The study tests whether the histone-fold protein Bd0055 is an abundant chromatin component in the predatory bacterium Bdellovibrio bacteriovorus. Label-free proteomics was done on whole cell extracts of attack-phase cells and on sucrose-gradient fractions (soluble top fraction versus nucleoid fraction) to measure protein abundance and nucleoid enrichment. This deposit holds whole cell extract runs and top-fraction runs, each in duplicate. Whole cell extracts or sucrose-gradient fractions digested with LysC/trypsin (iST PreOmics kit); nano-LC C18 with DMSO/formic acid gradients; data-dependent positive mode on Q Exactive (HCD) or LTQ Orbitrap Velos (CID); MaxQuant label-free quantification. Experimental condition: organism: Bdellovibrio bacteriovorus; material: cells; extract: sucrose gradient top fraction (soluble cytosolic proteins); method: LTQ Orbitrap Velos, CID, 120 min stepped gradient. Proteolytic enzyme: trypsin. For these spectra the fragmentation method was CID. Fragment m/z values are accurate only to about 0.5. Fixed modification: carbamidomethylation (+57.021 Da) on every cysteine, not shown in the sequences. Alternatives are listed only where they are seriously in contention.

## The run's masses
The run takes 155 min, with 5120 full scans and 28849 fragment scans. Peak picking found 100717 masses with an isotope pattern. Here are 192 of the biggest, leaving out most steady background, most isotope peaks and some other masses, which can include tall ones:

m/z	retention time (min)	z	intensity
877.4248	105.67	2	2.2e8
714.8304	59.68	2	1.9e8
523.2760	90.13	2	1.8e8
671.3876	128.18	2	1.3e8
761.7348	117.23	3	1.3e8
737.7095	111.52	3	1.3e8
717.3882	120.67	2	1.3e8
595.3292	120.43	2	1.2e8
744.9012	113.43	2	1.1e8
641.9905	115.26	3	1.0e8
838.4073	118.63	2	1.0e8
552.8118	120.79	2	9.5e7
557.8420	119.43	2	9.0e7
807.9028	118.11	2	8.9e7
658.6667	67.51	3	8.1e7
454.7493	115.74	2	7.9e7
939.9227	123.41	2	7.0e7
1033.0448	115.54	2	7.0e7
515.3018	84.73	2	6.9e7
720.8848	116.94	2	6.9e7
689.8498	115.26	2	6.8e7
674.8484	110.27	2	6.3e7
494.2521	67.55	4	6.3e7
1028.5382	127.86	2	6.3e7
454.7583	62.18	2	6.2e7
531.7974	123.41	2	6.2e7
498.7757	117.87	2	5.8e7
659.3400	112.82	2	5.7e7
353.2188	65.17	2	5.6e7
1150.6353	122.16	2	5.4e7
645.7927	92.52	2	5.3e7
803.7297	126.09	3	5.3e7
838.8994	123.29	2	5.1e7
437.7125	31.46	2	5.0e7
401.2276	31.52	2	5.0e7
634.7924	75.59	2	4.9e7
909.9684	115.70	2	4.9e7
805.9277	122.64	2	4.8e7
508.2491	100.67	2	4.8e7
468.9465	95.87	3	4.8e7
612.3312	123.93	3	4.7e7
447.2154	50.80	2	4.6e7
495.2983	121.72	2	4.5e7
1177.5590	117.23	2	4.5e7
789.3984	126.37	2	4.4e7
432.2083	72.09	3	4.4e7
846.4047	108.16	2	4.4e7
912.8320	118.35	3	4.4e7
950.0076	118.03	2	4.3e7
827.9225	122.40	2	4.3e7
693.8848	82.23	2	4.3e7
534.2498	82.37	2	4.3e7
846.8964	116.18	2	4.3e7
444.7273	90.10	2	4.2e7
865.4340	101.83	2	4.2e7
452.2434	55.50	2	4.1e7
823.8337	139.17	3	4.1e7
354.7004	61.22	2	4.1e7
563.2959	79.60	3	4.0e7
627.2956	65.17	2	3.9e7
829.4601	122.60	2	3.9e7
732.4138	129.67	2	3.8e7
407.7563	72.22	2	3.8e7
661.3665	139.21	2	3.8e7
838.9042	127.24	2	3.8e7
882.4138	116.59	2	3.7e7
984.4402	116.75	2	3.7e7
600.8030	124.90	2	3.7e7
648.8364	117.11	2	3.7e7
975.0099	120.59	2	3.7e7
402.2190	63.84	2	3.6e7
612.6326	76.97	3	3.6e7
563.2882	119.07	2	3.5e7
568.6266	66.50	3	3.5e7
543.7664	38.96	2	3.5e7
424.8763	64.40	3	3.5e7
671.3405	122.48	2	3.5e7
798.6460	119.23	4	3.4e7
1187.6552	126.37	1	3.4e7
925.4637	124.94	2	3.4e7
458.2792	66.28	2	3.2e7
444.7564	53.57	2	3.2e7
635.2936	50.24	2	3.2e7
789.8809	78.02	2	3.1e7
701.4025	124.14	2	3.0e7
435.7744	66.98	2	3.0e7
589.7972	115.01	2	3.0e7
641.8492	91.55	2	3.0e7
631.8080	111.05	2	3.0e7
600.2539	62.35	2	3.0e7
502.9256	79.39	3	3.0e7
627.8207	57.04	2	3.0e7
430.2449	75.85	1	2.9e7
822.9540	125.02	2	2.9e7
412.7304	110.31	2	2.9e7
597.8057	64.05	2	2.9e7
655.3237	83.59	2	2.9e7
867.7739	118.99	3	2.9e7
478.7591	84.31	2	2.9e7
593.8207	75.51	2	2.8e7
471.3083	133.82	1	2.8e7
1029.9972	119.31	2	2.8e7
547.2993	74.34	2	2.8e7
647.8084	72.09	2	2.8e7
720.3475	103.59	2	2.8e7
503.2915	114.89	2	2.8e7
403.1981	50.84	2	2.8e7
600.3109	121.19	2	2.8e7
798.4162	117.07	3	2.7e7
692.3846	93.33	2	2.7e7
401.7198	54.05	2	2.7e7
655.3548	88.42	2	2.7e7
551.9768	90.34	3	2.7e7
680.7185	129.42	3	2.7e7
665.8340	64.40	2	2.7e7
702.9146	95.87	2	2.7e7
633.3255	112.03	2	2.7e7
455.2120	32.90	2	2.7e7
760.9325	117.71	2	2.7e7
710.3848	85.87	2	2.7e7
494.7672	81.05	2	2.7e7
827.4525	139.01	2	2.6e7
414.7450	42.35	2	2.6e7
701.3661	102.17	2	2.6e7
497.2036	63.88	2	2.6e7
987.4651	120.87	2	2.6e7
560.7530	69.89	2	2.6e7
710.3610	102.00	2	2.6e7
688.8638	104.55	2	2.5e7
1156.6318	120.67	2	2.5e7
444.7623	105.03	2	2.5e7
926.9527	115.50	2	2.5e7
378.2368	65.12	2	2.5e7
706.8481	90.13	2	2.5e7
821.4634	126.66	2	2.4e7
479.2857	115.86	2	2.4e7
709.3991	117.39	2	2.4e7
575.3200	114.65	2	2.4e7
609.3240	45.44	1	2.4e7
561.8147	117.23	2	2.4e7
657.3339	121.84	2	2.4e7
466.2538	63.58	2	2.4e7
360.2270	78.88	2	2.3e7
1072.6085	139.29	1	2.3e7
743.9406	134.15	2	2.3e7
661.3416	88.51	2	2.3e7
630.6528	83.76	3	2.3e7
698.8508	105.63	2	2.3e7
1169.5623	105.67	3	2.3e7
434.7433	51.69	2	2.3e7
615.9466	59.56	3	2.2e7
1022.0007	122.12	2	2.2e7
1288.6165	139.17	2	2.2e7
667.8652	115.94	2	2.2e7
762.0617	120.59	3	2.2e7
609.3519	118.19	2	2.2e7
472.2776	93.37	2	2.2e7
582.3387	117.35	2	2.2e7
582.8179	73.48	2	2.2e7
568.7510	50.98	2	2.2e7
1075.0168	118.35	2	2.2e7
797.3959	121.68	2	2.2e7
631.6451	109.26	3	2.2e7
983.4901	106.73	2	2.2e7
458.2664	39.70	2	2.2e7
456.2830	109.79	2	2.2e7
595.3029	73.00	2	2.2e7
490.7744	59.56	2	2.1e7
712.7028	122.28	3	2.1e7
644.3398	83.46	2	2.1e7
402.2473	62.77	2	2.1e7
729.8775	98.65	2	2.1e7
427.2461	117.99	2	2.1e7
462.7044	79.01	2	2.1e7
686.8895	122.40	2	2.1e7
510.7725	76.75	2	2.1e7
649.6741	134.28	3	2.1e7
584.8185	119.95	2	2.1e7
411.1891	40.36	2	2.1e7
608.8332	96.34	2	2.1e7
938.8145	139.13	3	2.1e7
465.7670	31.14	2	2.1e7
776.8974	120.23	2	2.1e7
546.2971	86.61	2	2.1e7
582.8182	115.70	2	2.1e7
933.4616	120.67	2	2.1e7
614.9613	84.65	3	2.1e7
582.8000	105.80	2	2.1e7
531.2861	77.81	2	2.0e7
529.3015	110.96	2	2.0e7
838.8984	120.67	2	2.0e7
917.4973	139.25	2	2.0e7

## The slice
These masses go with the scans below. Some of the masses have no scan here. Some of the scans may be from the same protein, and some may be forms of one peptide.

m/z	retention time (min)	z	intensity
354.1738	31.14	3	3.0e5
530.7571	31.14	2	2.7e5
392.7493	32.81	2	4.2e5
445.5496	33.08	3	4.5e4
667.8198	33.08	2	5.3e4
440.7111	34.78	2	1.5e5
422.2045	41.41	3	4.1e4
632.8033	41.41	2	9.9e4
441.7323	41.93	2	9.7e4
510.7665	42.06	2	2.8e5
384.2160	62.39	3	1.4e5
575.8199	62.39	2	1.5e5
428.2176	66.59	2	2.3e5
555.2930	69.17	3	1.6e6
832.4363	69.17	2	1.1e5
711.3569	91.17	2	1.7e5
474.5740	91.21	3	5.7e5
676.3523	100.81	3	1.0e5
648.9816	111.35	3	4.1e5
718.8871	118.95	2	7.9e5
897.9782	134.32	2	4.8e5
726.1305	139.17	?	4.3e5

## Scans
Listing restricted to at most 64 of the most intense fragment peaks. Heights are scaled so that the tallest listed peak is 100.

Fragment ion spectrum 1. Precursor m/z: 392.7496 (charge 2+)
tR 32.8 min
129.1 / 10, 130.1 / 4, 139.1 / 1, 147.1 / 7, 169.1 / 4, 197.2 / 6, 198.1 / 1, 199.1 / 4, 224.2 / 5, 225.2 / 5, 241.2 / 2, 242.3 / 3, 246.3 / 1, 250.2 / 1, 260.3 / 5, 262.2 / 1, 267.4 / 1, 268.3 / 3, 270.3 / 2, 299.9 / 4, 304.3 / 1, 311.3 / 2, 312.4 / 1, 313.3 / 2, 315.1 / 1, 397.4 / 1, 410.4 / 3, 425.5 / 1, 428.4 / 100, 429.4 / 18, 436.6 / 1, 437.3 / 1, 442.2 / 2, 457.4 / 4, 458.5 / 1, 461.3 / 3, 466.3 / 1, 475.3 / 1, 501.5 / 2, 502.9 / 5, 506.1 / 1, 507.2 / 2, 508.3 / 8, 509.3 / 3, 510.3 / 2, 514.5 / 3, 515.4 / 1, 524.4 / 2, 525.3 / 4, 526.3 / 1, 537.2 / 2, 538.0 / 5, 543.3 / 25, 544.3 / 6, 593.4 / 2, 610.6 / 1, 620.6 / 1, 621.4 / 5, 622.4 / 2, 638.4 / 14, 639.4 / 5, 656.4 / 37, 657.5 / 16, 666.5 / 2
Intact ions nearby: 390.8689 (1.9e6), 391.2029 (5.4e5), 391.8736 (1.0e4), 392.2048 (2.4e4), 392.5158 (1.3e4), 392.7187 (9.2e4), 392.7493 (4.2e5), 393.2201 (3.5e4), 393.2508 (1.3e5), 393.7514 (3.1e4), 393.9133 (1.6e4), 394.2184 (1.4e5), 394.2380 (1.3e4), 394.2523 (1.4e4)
Peptide call: KLDPAIK
How sure: 0.85
Other possibilities: none
Protein: Type I restriction enzyme endonuclease subunit (hsdR, Q6MH63)
Fragment assignments:
  147.1 y(1)
  260.3 y(2)
  428.4 y(4)
  543.3 y(5)
  656.4 y(6)
  638.4 b(6)
  129.1 y(1)-H2O
  313.3 y(3)-H2O
  224.2 b(2)-H2O
  225.2 b(2)-NH3
  508.3 b(5)-NH3
  621.4 b(6)-NH3
  429.4 y(4) isotope
  509.3 b(5)-NH3 isotope
  544.3 y(5) isotope
  622.4 b(6)-NH3 isotope
  657.5 y(6) isotope

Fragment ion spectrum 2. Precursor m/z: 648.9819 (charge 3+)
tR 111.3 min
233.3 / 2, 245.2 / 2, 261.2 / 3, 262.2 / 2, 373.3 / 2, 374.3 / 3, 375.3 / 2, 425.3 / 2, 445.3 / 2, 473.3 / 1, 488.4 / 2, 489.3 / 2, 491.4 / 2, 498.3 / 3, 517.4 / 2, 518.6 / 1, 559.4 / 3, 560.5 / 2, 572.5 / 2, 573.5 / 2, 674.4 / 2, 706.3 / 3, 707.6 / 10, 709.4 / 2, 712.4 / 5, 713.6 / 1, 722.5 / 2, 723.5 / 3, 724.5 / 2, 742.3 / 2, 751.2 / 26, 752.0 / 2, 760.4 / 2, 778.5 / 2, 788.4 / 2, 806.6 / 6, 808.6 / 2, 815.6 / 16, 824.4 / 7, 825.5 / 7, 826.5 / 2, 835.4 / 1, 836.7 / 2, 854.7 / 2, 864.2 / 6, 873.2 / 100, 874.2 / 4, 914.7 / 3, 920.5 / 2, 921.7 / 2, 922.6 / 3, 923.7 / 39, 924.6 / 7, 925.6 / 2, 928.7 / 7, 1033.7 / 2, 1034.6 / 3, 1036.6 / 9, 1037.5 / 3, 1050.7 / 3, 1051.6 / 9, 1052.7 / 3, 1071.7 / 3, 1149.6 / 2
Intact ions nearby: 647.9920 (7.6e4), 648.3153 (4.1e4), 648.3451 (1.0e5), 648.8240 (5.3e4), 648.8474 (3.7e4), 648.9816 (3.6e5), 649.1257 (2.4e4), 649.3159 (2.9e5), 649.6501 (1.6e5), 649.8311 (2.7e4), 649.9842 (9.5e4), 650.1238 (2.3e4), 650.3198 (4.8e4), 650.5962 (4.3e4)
Peptide call: VTDESENVFVLVDEGHR
How sure: 0.99
Other possibilities: none
Protein: Type I restriction enzyme endonuclease subunit (hsdR, Q6MH63)
Fragment assignments:
  498.3 y(4)
  712.4 y(6)
  825.5 y(7)
  1071.7 y(9)
  707.6 y(12) 2+
  751.2 y(13) 2+
  815.6 y(14) 2+
  873.2 y(15) 2+
  923.7 y(16) 2+
  713.6 y(6) isotope
  826.5 y(7) isotope

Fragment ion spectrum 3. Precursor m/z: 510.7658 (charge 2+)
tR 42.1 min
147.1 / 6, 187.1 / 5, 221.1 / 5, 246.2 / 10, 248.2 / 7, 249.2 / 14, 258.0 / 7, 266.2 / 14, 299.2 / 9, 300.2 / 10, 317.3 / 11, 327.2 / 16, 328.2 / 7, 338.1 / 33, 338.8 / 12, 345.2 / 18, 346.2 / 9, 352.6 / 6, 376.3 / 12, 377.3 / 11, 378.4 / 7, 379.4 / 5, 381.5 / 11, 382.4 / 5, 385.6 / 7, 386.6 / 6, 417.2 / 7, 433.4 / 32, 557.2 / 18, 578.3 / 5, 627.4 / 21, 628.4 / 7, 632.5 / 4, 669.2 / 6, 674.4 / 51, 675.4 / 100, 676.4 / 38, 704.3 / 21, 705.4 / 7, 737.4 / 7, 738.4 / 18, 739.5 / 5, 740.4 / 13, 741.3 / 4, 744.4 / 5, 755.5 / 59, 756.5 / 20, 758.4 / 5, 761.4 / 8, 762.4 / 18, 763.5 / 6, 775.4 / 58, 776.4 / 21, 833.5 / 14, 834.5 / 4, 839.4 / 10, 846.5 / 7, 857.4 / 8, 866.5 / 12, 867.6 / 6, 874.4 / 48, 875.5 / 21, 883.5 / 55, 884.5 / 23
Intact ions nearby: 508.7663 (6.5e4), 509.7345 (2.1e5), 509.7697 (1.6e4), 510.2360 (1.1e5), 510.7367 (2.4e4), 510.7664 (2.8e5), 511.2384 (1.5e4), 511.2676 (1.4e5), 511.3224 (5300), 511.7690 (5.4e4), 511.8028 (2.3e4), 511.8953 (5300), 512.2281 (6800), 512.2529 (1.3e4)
Peptide call: HQQYFAVK
How sure: 0.99
Other possibilities: none
Protein: Type I restriction enzyme endonuclease subunit (hsdR, Q6MH63)
Fragment assignments:
  147.1 y(1)
  246.2 y(2)
  317.3 y(3)
  627.4 y(5)
  755.5 y(6)
  883.5 y(7)
  266.2 b(2)
  557.2 b(4)
  704.3 b(5)
  775.4 b(6)
  874.4 b(7)
  299.2 y(3)-H2O
  300.2 y(3)-NH3
  737.4 y(6)-H2O
  738.4 y(6)-NH3
  866.5 y(7)-NH3
  248.2 b(2)-H2O
  249.2 b(2)-NH3
  376.3 b(3)-H2O
  758.4 b(6)-NH3
  857.4 b(7)-NH3
  846.5 a(7)
  628.4 y(5) isotope
  705.4 b(5) isotope
  739.5 y(6)-NH3 isotope
  756.5 y(6) isotope
  776.4 b(6) isotope
  867.6 y(7)-NH3 isotope
  875.5 b(7) isotope
  884.5 y(7) isotope

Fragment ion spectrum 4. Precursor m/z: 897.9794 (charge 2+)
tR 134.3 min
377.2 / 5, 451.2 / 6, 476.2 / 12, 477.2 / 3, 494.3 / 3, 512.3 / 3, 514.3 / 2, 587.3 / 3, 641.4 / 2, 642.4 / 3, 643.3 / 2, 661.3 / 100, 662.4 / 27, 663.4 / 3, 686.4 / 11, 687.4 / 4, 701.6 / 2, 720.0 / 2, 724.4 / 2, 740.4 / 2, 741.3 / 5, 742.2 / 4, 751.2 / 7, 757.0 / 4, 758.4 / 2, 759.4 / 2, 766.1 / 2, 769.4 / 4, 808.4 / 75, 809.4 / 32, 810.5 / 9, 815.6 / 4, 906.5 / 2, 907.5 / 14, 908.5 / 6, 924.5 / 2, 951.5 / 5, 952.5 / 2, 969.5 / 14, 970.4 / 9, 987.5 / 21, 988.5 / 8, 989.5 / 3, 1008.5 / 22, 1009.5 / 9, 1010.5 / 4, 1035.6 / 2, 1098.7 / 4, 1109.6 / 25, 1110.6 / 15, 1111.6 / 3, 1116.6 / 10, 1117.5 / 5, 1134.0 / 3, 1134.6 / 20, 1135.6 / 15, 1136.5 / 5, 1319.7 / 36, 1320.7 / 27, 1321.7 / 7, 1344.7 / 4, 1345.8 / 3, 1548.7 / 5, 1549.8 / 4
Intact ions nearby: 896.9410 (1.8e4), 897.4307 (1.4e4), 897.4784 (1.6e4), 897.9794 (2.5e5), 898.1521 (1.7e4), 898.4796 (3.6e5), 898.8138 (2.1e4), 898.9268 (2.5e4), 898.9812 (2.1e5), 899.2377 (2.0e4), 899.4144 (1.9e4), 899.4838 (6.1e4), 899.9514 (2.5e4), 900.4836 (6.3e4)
Peptide call: VFGGDPITTVFPLRFE
How sure: 0.99
Other possibilities: none
Protein: Putative lipoprotein LipL45 (Bd1035, Q6MP32)
Fragment assignments:
  451.2 y(3)
  661.3 y(5)
  808.4 y(6)
  907.5 y(7)
  1008.5 y(8)
  1109.6 y(9)
  1319.7 y(11)
  1548.7 y(14)
  476.2 b(5)
  686.4 b(7)
  987.5 b(10)
  1134.6 b(11)
  1344.7 b(13)
  769.4 b(8)-H2O
  969.5 b(10)-H2O
  1116.6 b(11)-H2O
  759.4 a(8)
  477.2 b(5) isotope
  662.4 y(5) isotope
  687.4 b(7) isotope
  809.4 y(6) isotope
  908.5 y(7) isotope
  970.4 b(10)-H2O isotope
  988.5 b(10) isotope
  1009.5 y(8) isotope
  1110.6 y(9) isotope
  1117.5 b(11)-H2O isotope
  1135.6 b(11) isotope
  1320.7 y(11) isotope
  1345.8 b(13) isotope
  1549.8 y(14) isotope

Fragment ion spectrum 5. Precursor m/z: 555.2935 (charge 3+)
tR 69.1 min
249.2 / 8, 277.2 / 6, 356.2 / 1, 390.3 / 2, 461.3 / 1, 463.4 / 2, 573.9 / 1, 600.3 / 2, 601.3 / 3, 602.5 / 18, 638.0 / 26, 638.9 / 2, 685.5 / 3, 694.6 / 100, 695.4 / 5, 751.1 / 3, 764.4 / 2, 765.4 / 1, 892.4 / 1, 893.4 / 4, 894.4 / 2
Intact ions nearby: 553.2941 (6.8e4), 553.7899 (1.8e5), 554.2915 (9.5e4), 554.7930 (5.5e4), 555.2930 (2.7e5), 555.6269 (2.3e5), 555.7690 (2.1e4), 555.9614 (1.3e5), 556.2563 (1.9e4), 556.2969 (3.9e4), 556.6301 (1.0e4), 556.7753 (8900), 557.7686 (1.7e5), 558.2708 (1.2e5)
Peptide call: YIIAGTDRPDSNTLK
How sure: 0.90
Other possibilities: none
Protein: Putative flavoprotein (Bd1997, Q6MLL1)
Fragment assignments:
  602.5 y(11) 2+
  638.0 y(12) 2+
  694.6 y(13) 2+
  463.4 y(13) 3+
  277.2 b(2)
  390.3 b(3)
  461.3 b(4)
  685.5 y(13)-H2O 2+
  601.3 b(6)-H2O
  249.2 a(2)

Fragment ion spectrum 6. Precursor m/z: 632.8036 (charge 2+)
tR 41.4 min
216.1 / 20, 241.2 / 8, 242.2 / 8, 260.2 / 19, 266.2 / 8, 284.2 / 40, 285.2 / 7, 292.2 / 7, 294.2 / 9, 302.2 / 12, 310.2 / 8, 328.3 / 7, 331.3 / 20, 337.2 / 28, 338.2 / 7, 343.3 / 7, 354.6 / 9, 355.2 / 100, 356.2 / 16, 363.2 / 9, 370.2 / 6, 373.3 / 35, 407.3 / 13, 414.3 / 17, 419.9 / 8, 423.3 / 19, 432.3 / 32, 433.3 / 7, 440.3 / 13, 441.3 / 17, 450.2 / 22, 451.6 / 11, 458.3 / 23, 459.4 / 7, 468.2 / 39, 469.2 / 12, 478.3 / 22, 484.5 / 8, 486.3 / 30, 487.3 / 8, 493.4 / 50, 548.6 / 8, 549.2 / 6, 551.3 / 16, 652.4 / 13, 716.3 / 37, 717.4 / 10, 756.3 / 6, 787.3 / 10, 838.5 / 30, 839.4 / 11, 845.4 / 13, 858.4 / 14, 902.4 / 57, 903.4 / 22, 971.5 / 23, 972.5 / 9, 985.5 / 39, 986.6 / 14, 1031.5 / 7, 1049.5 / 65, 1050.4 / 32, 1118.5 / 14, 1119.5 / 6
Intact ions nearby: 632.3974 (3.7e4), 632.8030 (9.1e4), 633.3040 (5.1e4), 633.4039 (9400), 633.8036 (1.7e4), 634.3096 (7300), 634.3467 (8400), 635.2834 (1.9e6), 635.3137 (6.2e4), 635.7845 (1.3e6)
Peptide call: SQFGETHALM[Oxidation]K
How sure: 0.99
Other possibilities: none
Protein: Type I restriction enzyme endonuclease subunit (hsdR, Q6MH63)
Fragment assignments:
  294.2 y(2)
  407.3 y(3)
  478.3 y(4)
  716.3 y(6)
  845.4 y(7)
  423.3 y(7) 2+
  902.4 y(8)
  1049.5 y(9)
  216.1 b(2)
  363.2 b(3)
  549.2 b(5)
  787.3 b(7)
  858.4 b(8)
  971.5 b(9)
  486.3 b(9) 2+
  1118.5 b(10)
  414.3 y(7)-H2O 2+
  1031.5 y(9)-H2O
  717.4 y(6) isotope
  903.4 y(8) isotope
  972.5 b(9) isotope
  1050.4 y(9) isotope
  1119.5 b(10) isotope

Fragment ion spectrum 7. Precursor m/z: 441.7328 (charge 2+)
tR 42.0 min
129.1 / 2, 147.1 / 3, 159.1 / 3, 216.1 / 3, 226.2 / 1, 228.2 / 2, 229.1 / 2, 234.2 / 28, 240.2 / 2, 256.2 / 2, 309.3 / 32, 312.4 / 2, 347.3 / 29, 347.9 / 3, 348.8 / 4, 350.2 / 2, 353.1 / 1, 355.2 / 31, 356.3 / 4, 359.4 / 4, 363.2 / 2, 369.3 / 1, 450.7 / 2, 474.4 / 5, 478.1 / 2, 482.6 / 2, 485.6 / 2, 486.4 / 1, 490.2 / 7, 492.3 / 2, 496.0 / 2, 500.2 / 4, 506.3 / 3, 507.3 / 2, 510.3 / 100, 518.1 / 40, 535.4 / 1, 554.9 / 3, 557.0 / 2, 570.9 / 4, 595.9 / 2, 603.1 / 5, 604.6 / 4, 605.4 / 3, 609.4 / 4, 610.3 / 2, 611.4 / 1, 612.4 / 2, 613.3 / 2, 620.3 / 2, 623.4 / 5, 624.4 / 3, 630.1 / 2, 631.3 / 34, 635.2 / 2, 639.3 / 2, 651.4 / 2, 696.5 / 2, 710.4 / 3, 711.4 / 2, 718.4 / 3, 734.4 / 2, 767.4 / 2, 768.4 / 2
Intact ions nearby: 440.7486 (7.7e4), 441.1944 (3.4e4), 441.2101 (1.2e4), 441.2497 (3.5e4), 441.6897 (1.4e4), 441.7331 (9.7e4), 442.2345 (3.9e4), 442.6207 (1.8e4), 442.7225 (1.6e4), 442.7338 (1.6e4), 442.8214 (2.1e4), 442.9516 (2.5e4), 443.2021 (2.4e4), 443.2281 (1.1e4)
Peptide call: EGSVYISK
How sure: 0.99
Other possibilities: none
Protein: Putative lipoprotein LipL45 (Bd1035, Q6MP32)
Fragment assignments:
  147.1 y(1)
  234.2 y(2)
  347.3 y(3)
  510.3 y(4)
  609.4 y(5)
  129.1 y(1)-H2O
  216.1 y(2)-H2O
  492.3 y(4)-H2O
  256.2 b(3)-H2O
  355.2 b(4)-H2O
  518.1 b(5)-H2O
  631.3 b(6)-H2O
  718.4 b(7)-H2O
  159.1 a(2)
  356.3 b(4)-H2O isotope
  610.3 y(5) isotope

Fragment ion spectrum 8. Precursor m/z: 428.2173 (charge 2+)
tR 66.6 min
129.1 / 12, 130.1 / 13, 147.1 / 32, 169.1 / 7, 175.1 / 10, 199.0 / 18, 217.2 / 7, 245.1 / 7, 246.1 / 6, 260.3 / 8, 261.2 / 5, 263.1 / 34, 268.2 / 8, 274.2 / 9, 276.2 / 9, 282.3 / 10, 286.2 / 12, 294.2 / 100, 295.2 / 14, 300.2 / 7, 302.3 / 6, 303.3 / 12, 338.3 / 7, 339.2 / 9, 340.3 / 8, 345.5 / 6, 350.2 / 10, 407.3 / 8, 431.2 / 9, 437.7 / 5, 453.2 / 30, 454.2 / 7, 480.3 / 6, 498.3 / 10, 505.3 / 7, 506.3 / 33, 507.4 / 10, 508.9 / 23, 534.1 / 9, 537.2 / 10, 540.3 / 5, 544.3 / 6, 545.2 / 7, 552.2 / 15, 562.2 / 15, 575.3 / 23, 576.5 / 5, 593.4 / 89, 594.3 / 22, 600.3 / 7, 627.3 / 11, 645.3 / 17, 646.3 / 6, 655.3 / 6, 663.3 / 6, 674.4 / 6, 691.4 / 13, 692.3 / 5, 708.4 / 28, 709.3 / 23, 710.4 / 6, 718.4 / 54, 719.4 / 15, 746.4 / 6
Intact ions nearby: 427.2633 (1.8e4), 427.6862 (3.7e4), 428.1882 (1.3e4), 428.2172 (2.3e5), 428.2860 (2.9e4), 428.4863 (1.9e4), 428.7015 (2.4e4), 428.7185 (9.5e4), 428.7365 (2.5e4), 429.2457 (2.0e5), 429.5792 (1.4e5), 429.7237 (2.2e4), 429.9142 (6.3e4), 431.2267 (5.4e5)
Peptide call: M[Oxidation]DSVLFK
How sure: 0.99
Other possibilities: none
Protein: Type I restriction enzyme endonuclease subunit (hsdR, Q6MH63)
Fragment assignments:
  147.1 y(1)
  294.2 y(2)
  407.3 y(3)
  506.3 y(4)
  593.4 y(5)
  708.4 y(6)
  263.1 b(2)
  350.2 b(3)
  562.2 b(5)
  129.1 y(1)-H2O
  130.1 y(1)-NH3
  276.2 y(2)-H2O
  575.3 y(5)-H2O
  245.1 b(2)-H2O
  431.2 b(4)-H2O
  544.3 b(5)-H2O
  691.4 b(6)-H2O or y(6)-NH3
  507.4 y(4) isotope
  576.5 y(5)-H2O isotope
  594.3 y(5) isotope

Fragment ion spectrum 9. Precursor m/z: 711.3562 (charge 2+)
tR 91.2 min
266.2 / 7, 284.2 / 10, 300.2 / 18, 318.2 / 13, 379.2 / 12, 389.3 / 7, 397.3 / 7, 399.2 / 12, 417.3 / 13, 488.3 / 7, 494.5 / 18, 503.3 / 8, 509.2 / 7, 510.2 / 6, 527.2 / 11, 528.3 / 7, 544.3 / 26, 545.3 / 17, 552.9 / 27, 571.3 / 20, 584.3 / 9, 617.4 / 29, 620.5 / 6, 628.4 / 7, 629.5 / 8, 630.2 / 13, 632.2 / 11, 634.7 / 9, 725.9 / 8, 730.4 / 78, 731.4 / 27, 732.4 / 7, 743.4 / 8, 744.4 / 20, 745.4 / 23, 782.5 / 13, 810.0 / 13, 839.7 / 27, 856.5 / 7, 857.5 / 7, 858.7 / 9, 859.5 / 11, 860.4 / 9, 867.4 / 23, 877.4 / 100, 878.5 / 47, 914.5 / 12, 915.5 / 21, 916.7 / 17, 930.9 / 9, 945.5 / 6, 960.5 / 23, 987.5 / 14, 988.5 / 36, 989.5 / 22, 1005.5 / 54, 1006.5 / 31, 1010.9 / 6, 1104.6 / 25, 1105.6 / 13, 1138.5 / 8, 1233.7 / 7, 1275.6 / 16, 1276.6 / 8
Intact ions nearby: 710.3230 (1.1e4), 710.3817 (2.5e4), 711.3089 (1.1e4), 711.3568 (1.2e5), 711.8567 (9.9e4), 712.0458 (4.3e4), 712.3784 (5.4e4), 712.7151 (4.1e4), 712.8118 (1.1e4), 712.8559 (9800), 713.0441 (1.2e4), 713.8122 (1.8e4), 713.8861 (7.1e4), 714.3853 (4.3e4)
Peptide call: STEVQFGEFIHK
How sure: 0.99
Other possibilities: none
Protein: Type I restriction enzyme endonuclease subunit (hsdR, Q6MH63)
Fragment assignments:
  284.2 y(2)
  397.3 y(3)
  544.3 y(4)
  730.4 y(6)
  877.4 y(7)
  1005.5 y(8)
  503.3 y(8) 2+
  1104.6 y(9)
  552.9 y(9) 2+
  1233.7 y(10)
  617.4 y(10) 2+
  318.2 b(3)
  417.3 b(4)
  545.3 b(5)
  1138.5 b(10)
  1275.6 b(11)
  266.2 y(2)-H2O
  379.2 y(3)-H2O
  859.5 y(7)-H2O
  987.5 y(8)-H2O
  988.5 y(8)-NH3
  300.2 b(3)-H2O
  399.2 b(4)-H2O
  527.2 b(5)-H2O
  389.3 a(4)
  989.5 y(8)-NH3 isotope
  1006.5 y(8) isotope
  1105.6 y(9) isotope
  1276.6 b(11) isotope

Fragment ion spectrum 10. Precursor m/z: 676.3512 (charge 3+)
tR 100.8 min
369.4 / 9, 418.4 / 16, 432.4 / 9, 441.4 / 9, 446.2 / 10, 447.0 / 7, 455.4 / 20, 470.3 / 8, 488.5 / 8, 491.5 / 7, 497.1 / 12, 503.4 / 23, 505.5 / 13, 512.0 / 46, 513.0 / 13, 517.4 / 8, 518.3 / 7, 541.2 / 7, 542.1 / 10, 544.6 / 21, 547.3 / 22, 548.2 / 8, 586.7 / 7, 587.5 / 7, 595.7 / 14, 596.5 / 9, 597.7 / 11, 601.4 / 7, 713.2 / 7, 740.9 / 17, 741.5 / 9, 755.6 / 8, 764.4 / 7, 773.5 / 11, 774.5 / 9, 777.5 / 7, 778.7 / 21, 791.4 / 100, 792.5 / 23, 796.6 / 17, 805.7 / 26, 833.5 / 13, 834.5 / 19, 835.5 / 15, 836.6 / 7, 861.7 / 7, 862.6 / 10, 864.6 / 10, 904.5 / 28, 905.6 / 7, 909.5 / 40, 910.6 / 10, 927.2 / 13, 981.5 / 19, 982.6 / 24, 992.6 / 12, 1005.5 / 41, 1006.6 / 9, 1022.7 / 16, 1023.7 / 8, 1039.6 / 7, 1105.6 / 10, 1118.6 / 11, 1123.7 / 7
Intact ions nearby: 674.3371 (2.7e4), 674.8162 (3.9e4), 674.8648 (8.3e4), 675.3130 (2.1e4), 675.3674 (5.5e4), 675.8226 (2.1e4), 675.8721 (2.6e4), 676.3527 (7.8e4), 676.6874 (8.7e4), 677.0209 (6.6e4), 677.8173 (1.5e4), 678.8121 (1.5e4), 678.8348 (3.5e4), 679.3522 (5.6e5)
Peptide call: IRVPENSLITLDEENER
How sure: 0.99
Other possibilities: none
Protein: Putative lipoprotein LipL45 (Bd1035, Q6MP32)
Fragment assignments:
  418.4 y(3)
  547.3 y(4)
  791.4 y(6)
  904.5 y(7)
  1005.5 y(8)
  1118.6 y(9)
  369.4 b(3)
  909.5 b(8)
  455.4 b(8) 2+
  1022.7 b(9)
  512.0 b(9) 2+
  1123.7 b(10)
  805.7 b(14) 2+
  862.6 b(15) 2+
  927.2 b(16) 2+
  796.6 b(7) or b(14)-H2O 2+
  548.2 y(4) isotope
  792.5 y(6) isotope
  905.6 y(7) isotope
  910.6 b(8) isotope
  1006.6 y(8) isotope
  1023.7 b(9) isotope

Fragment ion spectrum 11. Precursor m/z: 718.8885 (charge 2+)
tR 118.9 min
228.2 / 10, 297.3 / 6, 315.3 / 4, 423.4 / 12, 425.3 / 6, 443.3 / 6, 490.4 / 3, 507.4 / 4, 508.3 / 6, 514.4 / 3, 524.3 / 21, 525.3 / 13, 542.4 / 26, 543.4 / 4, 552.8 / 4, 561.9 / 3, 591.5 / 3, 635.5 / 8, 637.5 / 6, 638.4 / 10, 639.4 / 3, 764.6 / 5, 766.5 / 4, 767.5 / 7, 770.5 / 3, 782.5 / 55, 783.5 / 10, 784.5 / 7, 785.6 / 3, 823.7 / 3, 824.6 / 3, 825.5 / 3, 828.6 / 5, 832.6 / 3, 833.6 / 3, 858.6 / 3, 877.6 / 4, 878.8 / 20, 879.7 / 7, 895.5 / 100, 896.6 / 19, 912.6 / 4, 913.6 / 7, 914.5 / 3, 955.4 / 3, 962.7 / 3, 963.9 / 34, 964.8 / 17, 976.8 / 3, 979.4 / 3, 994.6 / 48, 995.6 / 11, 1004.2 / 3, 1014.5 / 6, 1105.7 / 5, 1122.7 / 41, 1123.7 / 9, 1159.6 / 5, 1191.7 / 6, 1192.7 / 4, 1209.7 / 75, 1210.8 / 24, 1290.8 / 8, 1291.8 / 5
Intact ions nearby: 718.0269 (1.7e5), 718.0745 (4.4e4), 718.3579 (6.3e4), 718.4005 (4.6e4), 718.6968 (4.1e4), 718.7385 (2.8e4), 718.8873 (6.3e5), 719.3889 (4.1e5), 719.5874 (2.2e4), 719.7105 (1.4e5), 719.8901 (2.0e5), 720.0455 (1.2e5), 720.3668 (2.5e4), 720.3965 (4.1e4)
Peptide call: NLSQVIEETYLK
How sure: 0.99
Other possibilities: none
Protein: Type I restriction enzyme endonuclease subunit (hsdR, Q6MH63)
Fragment assignments:
  423.4 y(3)
  782.5 y(6)
  895.5 y(7)
  994.6 y(8)
  1122.7 y(9)
  561.9 y(9) 2+
  1209.7 y(10)
  228.2 b(2)
  315.3 b(3)
  443.3 b(4)
  542.4 b(5)
  784.5 b(7)
  913.6 b(8)
  1014.5 b(9)
  1290.8 b(11)
  507.4 y(4)-NH3
  635.5 y(5)-H2O
  877.6 y(7)-H2O
  1105.7 y(9)-NH3
  1191.7 y(10)-H2O
  297.3 b(3)-H2O
  425.3 b(4)-H2O
  637.5 b(6)-H2O
  638.4 b(6)-NH3
  766.5 b(7)-H2O
  767.5 b(7)-NH3
  1159.6 b(10)-H2O
  514.4 a(5)
  524.3 b(5)-H2O or y(4)
  543.4 b(5) isotope
  639.4 b(6)-NH3 isotope
  783.5 y(6) isotope
  785.6 b(7) isotope
  896.6 y(7) isotope
  914.5 b(8) isotope
  995.6 y(8) isotope
  1123.7 y(9) isotope
  1210.8 y(10) isotope
  1291.8 b(11) isotope

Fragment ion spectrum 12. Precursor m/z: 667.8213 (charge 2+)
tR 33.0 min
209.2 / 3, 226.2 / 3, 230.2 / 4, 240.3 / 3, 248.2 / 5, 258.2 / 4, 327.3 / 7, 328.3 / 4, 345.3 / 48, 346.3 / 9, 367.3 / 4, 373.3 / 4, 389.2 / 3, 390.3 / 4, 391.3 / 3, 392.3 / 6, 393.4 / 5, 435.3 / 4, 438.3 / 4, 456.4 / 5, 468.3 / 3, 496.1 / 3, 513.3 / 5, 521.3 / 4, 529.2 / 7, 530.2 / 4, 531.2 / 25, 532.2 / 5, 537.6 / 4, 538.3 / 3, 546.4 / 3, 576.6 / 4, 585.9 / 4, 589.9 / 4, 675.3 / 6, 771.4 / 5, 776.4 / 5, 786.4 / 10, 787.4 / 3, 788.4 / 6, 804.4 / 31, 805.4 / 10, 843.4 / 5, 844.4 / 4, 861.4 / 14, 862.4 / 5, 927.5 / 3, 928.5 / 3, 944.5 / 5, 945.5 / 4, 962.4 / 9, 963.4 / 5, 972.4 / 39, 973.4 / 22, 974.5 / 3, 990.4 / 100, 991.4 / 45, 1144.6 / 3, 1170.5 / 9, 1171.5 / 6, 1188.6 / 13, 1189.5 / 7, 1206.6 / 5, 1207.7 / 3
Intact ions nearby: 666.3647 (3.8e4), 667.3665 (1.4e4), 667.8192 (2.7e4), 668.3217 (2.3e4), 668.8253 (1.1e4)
Peptide call: ENFRQEGEPTK
How sure: 0.99
Other possibilities: none
Protein: Type I restriction enzyme endonuclease subunit (hsdR, Q6MH63)
Fragment assignments:
  248.2 y(2)
  345.3 y(3)
  531.2 y(5)
  788.4 y(7)
  944.5 y(8)
  546.4 y(9) 2+
  675.3 b(5)
  804.4 b(6)
  861.4 b(7)
  990.4 b(8)
  1188.6 b(10)
  230.2 y(2)-H2O
  327.3 y(3)-H2O
  513.3 y(5)-H2O
  771.4 y(7)-NH3
  927.5 y(8)-NH3
  226.2 b(2)-H2O
  529.2 b(4)-H2O
  786.4 b(6)-H2O
  843.4 b(7)-H2O
  972.4 b(8)-H2O
  1170.5 b(10)-H2O
  776.4 a(6)
  962.4 a(8)
  532.2 y(5) isotope
  805.4 b(6) isotope
  862.4 b(7) isotope
  991.4 b(8) isotope
  1189.5 b(10) isotope

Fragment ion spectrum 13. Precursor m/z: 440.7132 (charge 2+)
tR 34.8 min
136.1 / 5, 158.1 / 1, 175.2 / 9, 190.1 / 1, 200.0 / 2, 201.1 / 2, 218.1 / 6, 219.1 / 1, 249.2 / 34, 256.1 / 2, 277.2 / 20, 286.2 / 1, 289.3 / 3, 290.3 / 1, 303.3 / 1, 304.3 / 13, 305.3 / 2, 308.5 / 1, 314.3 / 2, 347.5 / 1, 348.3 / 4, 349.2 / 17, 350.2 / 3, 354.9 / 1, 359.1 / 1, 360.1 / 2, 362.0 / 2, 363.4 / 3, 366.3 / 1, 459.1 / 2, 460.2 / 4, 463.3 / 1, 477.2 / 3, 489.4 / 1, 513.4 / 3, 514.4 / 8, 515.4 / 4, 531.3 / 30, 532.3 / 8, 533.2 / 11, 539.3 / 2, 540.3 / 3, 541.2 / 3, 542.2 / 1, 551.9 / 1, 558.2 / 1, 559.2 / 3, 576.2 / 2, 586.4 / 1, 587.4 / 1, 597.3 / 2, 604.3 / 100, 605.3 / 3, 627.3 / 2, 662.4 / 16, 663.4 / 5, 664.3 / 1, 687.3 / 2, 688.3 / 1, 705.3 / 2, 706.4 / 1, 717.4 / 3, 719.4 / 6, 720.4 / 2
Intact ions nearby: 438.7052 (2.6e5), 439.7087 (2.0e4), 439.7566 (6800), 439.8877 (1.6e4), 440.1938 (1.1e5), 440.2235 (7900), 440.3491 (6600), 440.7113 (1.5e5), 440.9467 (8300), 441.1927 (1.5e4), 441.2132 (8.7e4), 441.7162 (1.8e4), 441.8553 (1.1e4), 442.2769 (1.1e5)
Peptide call: YLADENR
How sure: 0.98
Other possibilities: none
Protein: Type I restriction enzyme endonuclease subunit (hsdR, Q6MH63)
Fragment assignments:
  175.2 y(1)
  289.3 y(2)
  533.2 y(4)
  604.3 y(5)
  717.4 y(6)
  277.2 b(2)
  348.3 b(3)
  249.2 a(2)
  605.3 y(5) isotope

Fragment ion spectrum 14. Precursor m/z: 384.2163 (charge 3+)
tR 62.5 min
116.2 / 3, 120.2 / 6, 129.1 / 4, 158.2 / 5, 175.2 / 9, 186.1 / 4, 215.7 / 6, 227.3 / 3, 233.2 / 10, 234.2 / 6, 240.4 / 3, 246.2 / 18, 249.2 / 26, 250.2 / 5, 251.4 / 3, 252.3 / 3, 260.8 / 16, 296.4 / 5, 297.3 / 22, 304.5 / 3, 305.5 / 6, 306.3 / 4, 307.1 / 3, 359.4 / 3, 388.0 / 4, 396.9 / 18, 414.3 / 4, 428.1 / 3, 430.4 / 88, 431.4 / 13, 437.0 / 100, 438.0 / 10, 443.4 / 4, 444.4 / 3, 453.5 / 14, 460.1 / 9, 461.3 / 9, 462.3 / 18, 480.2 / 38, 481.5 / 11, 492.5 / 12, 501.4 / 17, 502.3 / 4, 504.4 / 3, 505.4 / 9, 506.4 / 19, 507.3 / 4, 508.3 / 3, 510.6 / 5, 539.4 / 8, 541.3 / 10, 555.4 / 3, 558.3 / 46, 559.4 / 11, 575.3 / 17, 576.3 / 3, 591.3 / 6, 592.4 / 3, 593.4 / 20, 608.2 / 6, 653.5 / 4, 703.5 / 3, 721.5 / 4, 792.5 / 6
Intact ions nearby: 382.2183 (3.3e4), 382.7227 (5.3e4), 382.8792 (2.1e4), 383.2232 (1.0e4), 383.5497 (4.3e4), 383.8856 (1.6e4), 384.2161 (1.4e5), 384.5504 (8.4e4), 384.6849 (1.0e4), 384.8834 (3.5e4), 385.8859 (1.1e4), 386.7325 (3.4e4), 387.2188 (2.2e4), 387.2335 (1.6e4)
Peptide call: EHNVLQAIAR
How sure: 0.99
Other possibilities: none
Protein: Type I restriction enzyme endonuclease subunit (hsdR, Q6MH63)
Fragment assignments:
  175.2 y(1)
  246.2 y(2)
  359.4 y(3)
  430.4 y(4)
  558.3 y(5)
  480.2 b(4)
  593.4 b(5)
  297.3 b(5) 2+
  721.5 b(6)
  792.5 b(7)
  396.9 b(7) 2+
  453.5 b(8) 2+
  158.2 y(1)-NH3
  541.3 y(5)-NH3
  249.2 b(2)-H2O
  462.3 b(4)-H2O
  575.3 b(5)-H2O
  431.4 y(4) isotope
  559.4 y(5) isotope

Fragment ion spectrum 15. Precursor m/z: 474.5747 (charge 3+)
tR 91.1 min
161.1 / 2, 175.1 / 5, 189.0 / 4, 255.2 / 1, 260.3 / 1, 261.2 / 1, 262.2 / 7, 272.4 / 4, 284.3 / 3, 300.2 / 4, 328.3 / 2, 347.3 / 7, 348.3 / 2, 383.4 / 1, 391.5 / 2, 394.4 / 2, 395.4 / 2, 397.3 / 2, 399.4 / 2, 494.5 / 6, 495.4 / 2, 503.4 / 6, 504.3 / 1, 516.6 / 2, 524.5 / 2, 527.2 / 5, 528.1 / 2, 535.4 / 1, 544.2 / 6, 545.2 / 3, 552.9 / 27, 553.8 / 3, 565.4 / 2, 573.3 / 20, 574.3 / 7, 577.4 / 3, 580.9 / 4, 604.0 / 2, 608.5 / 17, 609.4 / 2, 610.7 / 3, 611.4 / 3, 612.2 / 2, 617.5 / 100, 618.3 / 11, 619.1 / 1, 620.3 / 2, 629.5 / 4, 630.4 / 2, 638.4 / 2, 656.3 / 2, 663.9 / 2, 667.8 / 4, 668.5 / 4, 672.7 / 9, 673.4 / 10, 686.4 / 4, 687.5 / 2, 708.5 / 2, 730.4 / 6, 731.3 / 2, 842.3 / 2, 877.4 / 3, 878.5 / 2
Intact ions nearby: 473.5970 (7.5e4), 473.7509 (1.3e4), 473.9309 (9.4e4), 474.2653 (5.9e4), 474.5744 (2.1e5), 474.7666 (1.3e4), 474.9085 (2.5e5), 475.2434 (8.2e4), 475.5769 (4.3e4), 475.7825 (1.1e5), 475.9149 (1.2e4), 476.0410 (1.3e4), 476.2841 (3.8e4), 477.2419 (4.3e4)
The same neutral mass as scan 9, in a different charge state and at about the same time. Recurring here: scan 9's y(2), y(3), y(6), y(7), y(8) 2+, y(9) 2+ and y(10) 2+.
Peptide call: STEVQFGEFIHK
How sure: 0.99
Other possibilities: none
Protein: Type I restriction enzyme endonuclease subunit (hsdR, Q6MH63)
Fragment assignments:
  284.3 y(2)
  397.3 y(3)
  673.4 y(5)
  730.4 y(6)
  877.4 y(7)
  503.4 y(8) 2+
  552.9 y(9) 2+
  617.5 y(10) 2+
  667.8 y(11) 2+
  189.0 b(2)
  638.4 b(11) 2+
  608.5 y(10)-H2O 2+
  300.2 b(3)-H2O

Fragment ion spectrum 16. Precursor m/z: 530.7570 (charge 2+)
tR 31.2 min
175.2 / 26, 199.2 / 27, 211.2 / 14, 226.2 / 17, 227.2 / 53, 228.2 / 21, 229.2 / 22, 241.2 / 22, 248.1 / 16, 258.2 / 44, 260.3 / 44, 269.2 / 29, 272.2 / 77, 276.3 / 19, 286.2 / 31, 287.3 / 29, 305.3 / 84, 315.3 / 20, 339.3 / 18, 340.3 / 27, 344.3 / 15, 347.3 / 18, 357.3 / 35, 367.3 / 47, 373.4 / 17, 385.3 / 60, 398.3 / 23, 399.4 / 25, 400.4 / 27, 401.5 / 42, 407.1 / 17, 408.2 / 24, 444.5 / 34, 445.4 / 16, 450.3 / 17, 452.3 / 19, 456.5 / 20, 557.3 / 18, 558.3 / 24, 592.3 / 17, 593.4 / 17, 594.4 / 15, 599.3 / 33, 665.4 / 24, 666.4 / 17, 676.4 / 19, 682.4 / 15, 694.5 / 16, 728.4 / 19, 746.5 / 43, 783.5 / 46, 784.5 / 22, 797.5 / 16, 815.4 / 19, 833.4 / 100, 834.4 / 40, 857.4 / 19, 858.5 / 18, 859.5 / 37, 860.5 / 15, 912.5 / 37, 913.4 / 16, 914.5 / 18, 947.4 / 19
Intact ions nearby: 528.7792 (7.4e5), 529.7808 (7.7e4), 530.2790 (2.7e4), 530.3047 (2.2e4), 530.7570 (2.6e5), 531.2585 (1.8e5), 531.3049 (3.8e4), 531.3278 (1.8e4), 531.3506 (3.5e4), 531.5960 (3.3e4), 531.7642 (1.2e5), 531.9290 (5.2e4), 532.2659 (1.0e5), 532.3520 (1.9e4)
Peptide call: INSFEHEGK
How sure: 0.99
Other possibilities: none
Protein: Type I restriction enzyme endonuclease subunit (hsdR, Q6MH63)
Fragment assignments:
  599.3 y(5)
  746.5 y(6)
  833.4 y(7)
  947.4 y(8)
  315.3 b(3)
  728.4 b(6)
  857.4 b(7)
  914.5 b(8)
  452.3 y(4)-H2O
  815.4 y(7)-H2O
  211.2 b(2)-NH3
  834.4 y(7) isotope

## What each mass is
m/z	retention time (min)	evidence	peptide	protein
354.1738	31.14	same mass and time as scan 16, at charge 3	INSFEHEGK	hsdR
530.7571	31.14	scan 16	INSFEHEGK	hsdR
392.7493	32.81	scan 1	KLDPAIK	hsdR
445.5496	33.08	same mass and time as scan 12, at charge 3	ENFRQEGEPTK	hsdR
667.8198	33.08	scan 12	ENFRQEGEPTK	hsdR
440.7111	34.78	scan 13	YLADENR	hsdR
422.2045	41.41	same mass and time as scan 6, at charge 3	SQFGETHALM[Oxidation]K	hsdR
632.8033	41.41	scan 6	SQFGETHALM[Oxidation]K	hsdR
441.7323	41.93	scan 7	EGSVYISK	Putative lipoprotein LipL45 (Q6MP32)
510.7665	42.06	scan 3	HQQYFAVK	hsdR
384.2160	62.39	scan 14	EHNVLQAIAR	hsdR
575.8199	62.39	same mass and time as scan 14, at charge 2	EHNVLQAIAR	hsdR
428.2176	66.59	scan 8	M[Oxidation]DSVLFK	hsdR
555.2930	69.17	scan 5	YIIAGTDRPDSNTLK	Putative flavoprotein (Q6MLL1)
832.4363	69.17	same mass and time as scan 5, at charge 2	YIIAGTDRPDSNTLK	Putative flavoprotein (Q6MLL1)
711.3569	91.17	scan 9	STEVQFGEFIHK	hsdR
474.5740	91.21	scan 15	STEVQFGEFIHK	hsdR
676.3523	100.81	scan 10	IRVPENSLITLDEENER	Putative lipoprotein LipL45 (Q6MP32)
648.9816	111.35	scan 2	VTDESENVFVLVDEGHR	hsdR
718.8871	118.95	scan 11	NLSQVIEETYLK	hsdR
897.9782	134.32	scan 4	VFGGDPITTVFPLRFE	Putative lipoprotein LipL45 (Q6MP32)
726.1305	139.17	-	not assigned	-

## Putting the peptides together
- Scans 1, 2, 3, 6, 8, 9, 11, 12, 13, 14, 15 and 16: 11 peptides of Type I restriction enzyme endonuclease subunit (hsdR, Q6MH63). These scans cover residues 1-7, 56-64, 312-319, 432-459, 487-498, 578-588, 701-710, 766-772, 793-799 and 931-942 of its 1075 residues.
- Scans 4, 7 and 10: 3 peptides of Putative lipoprotein LipL45 (Bd1035, Q6MP32). These scans cover residues 92-108, 126-133 and 251-266 of its 266 residues.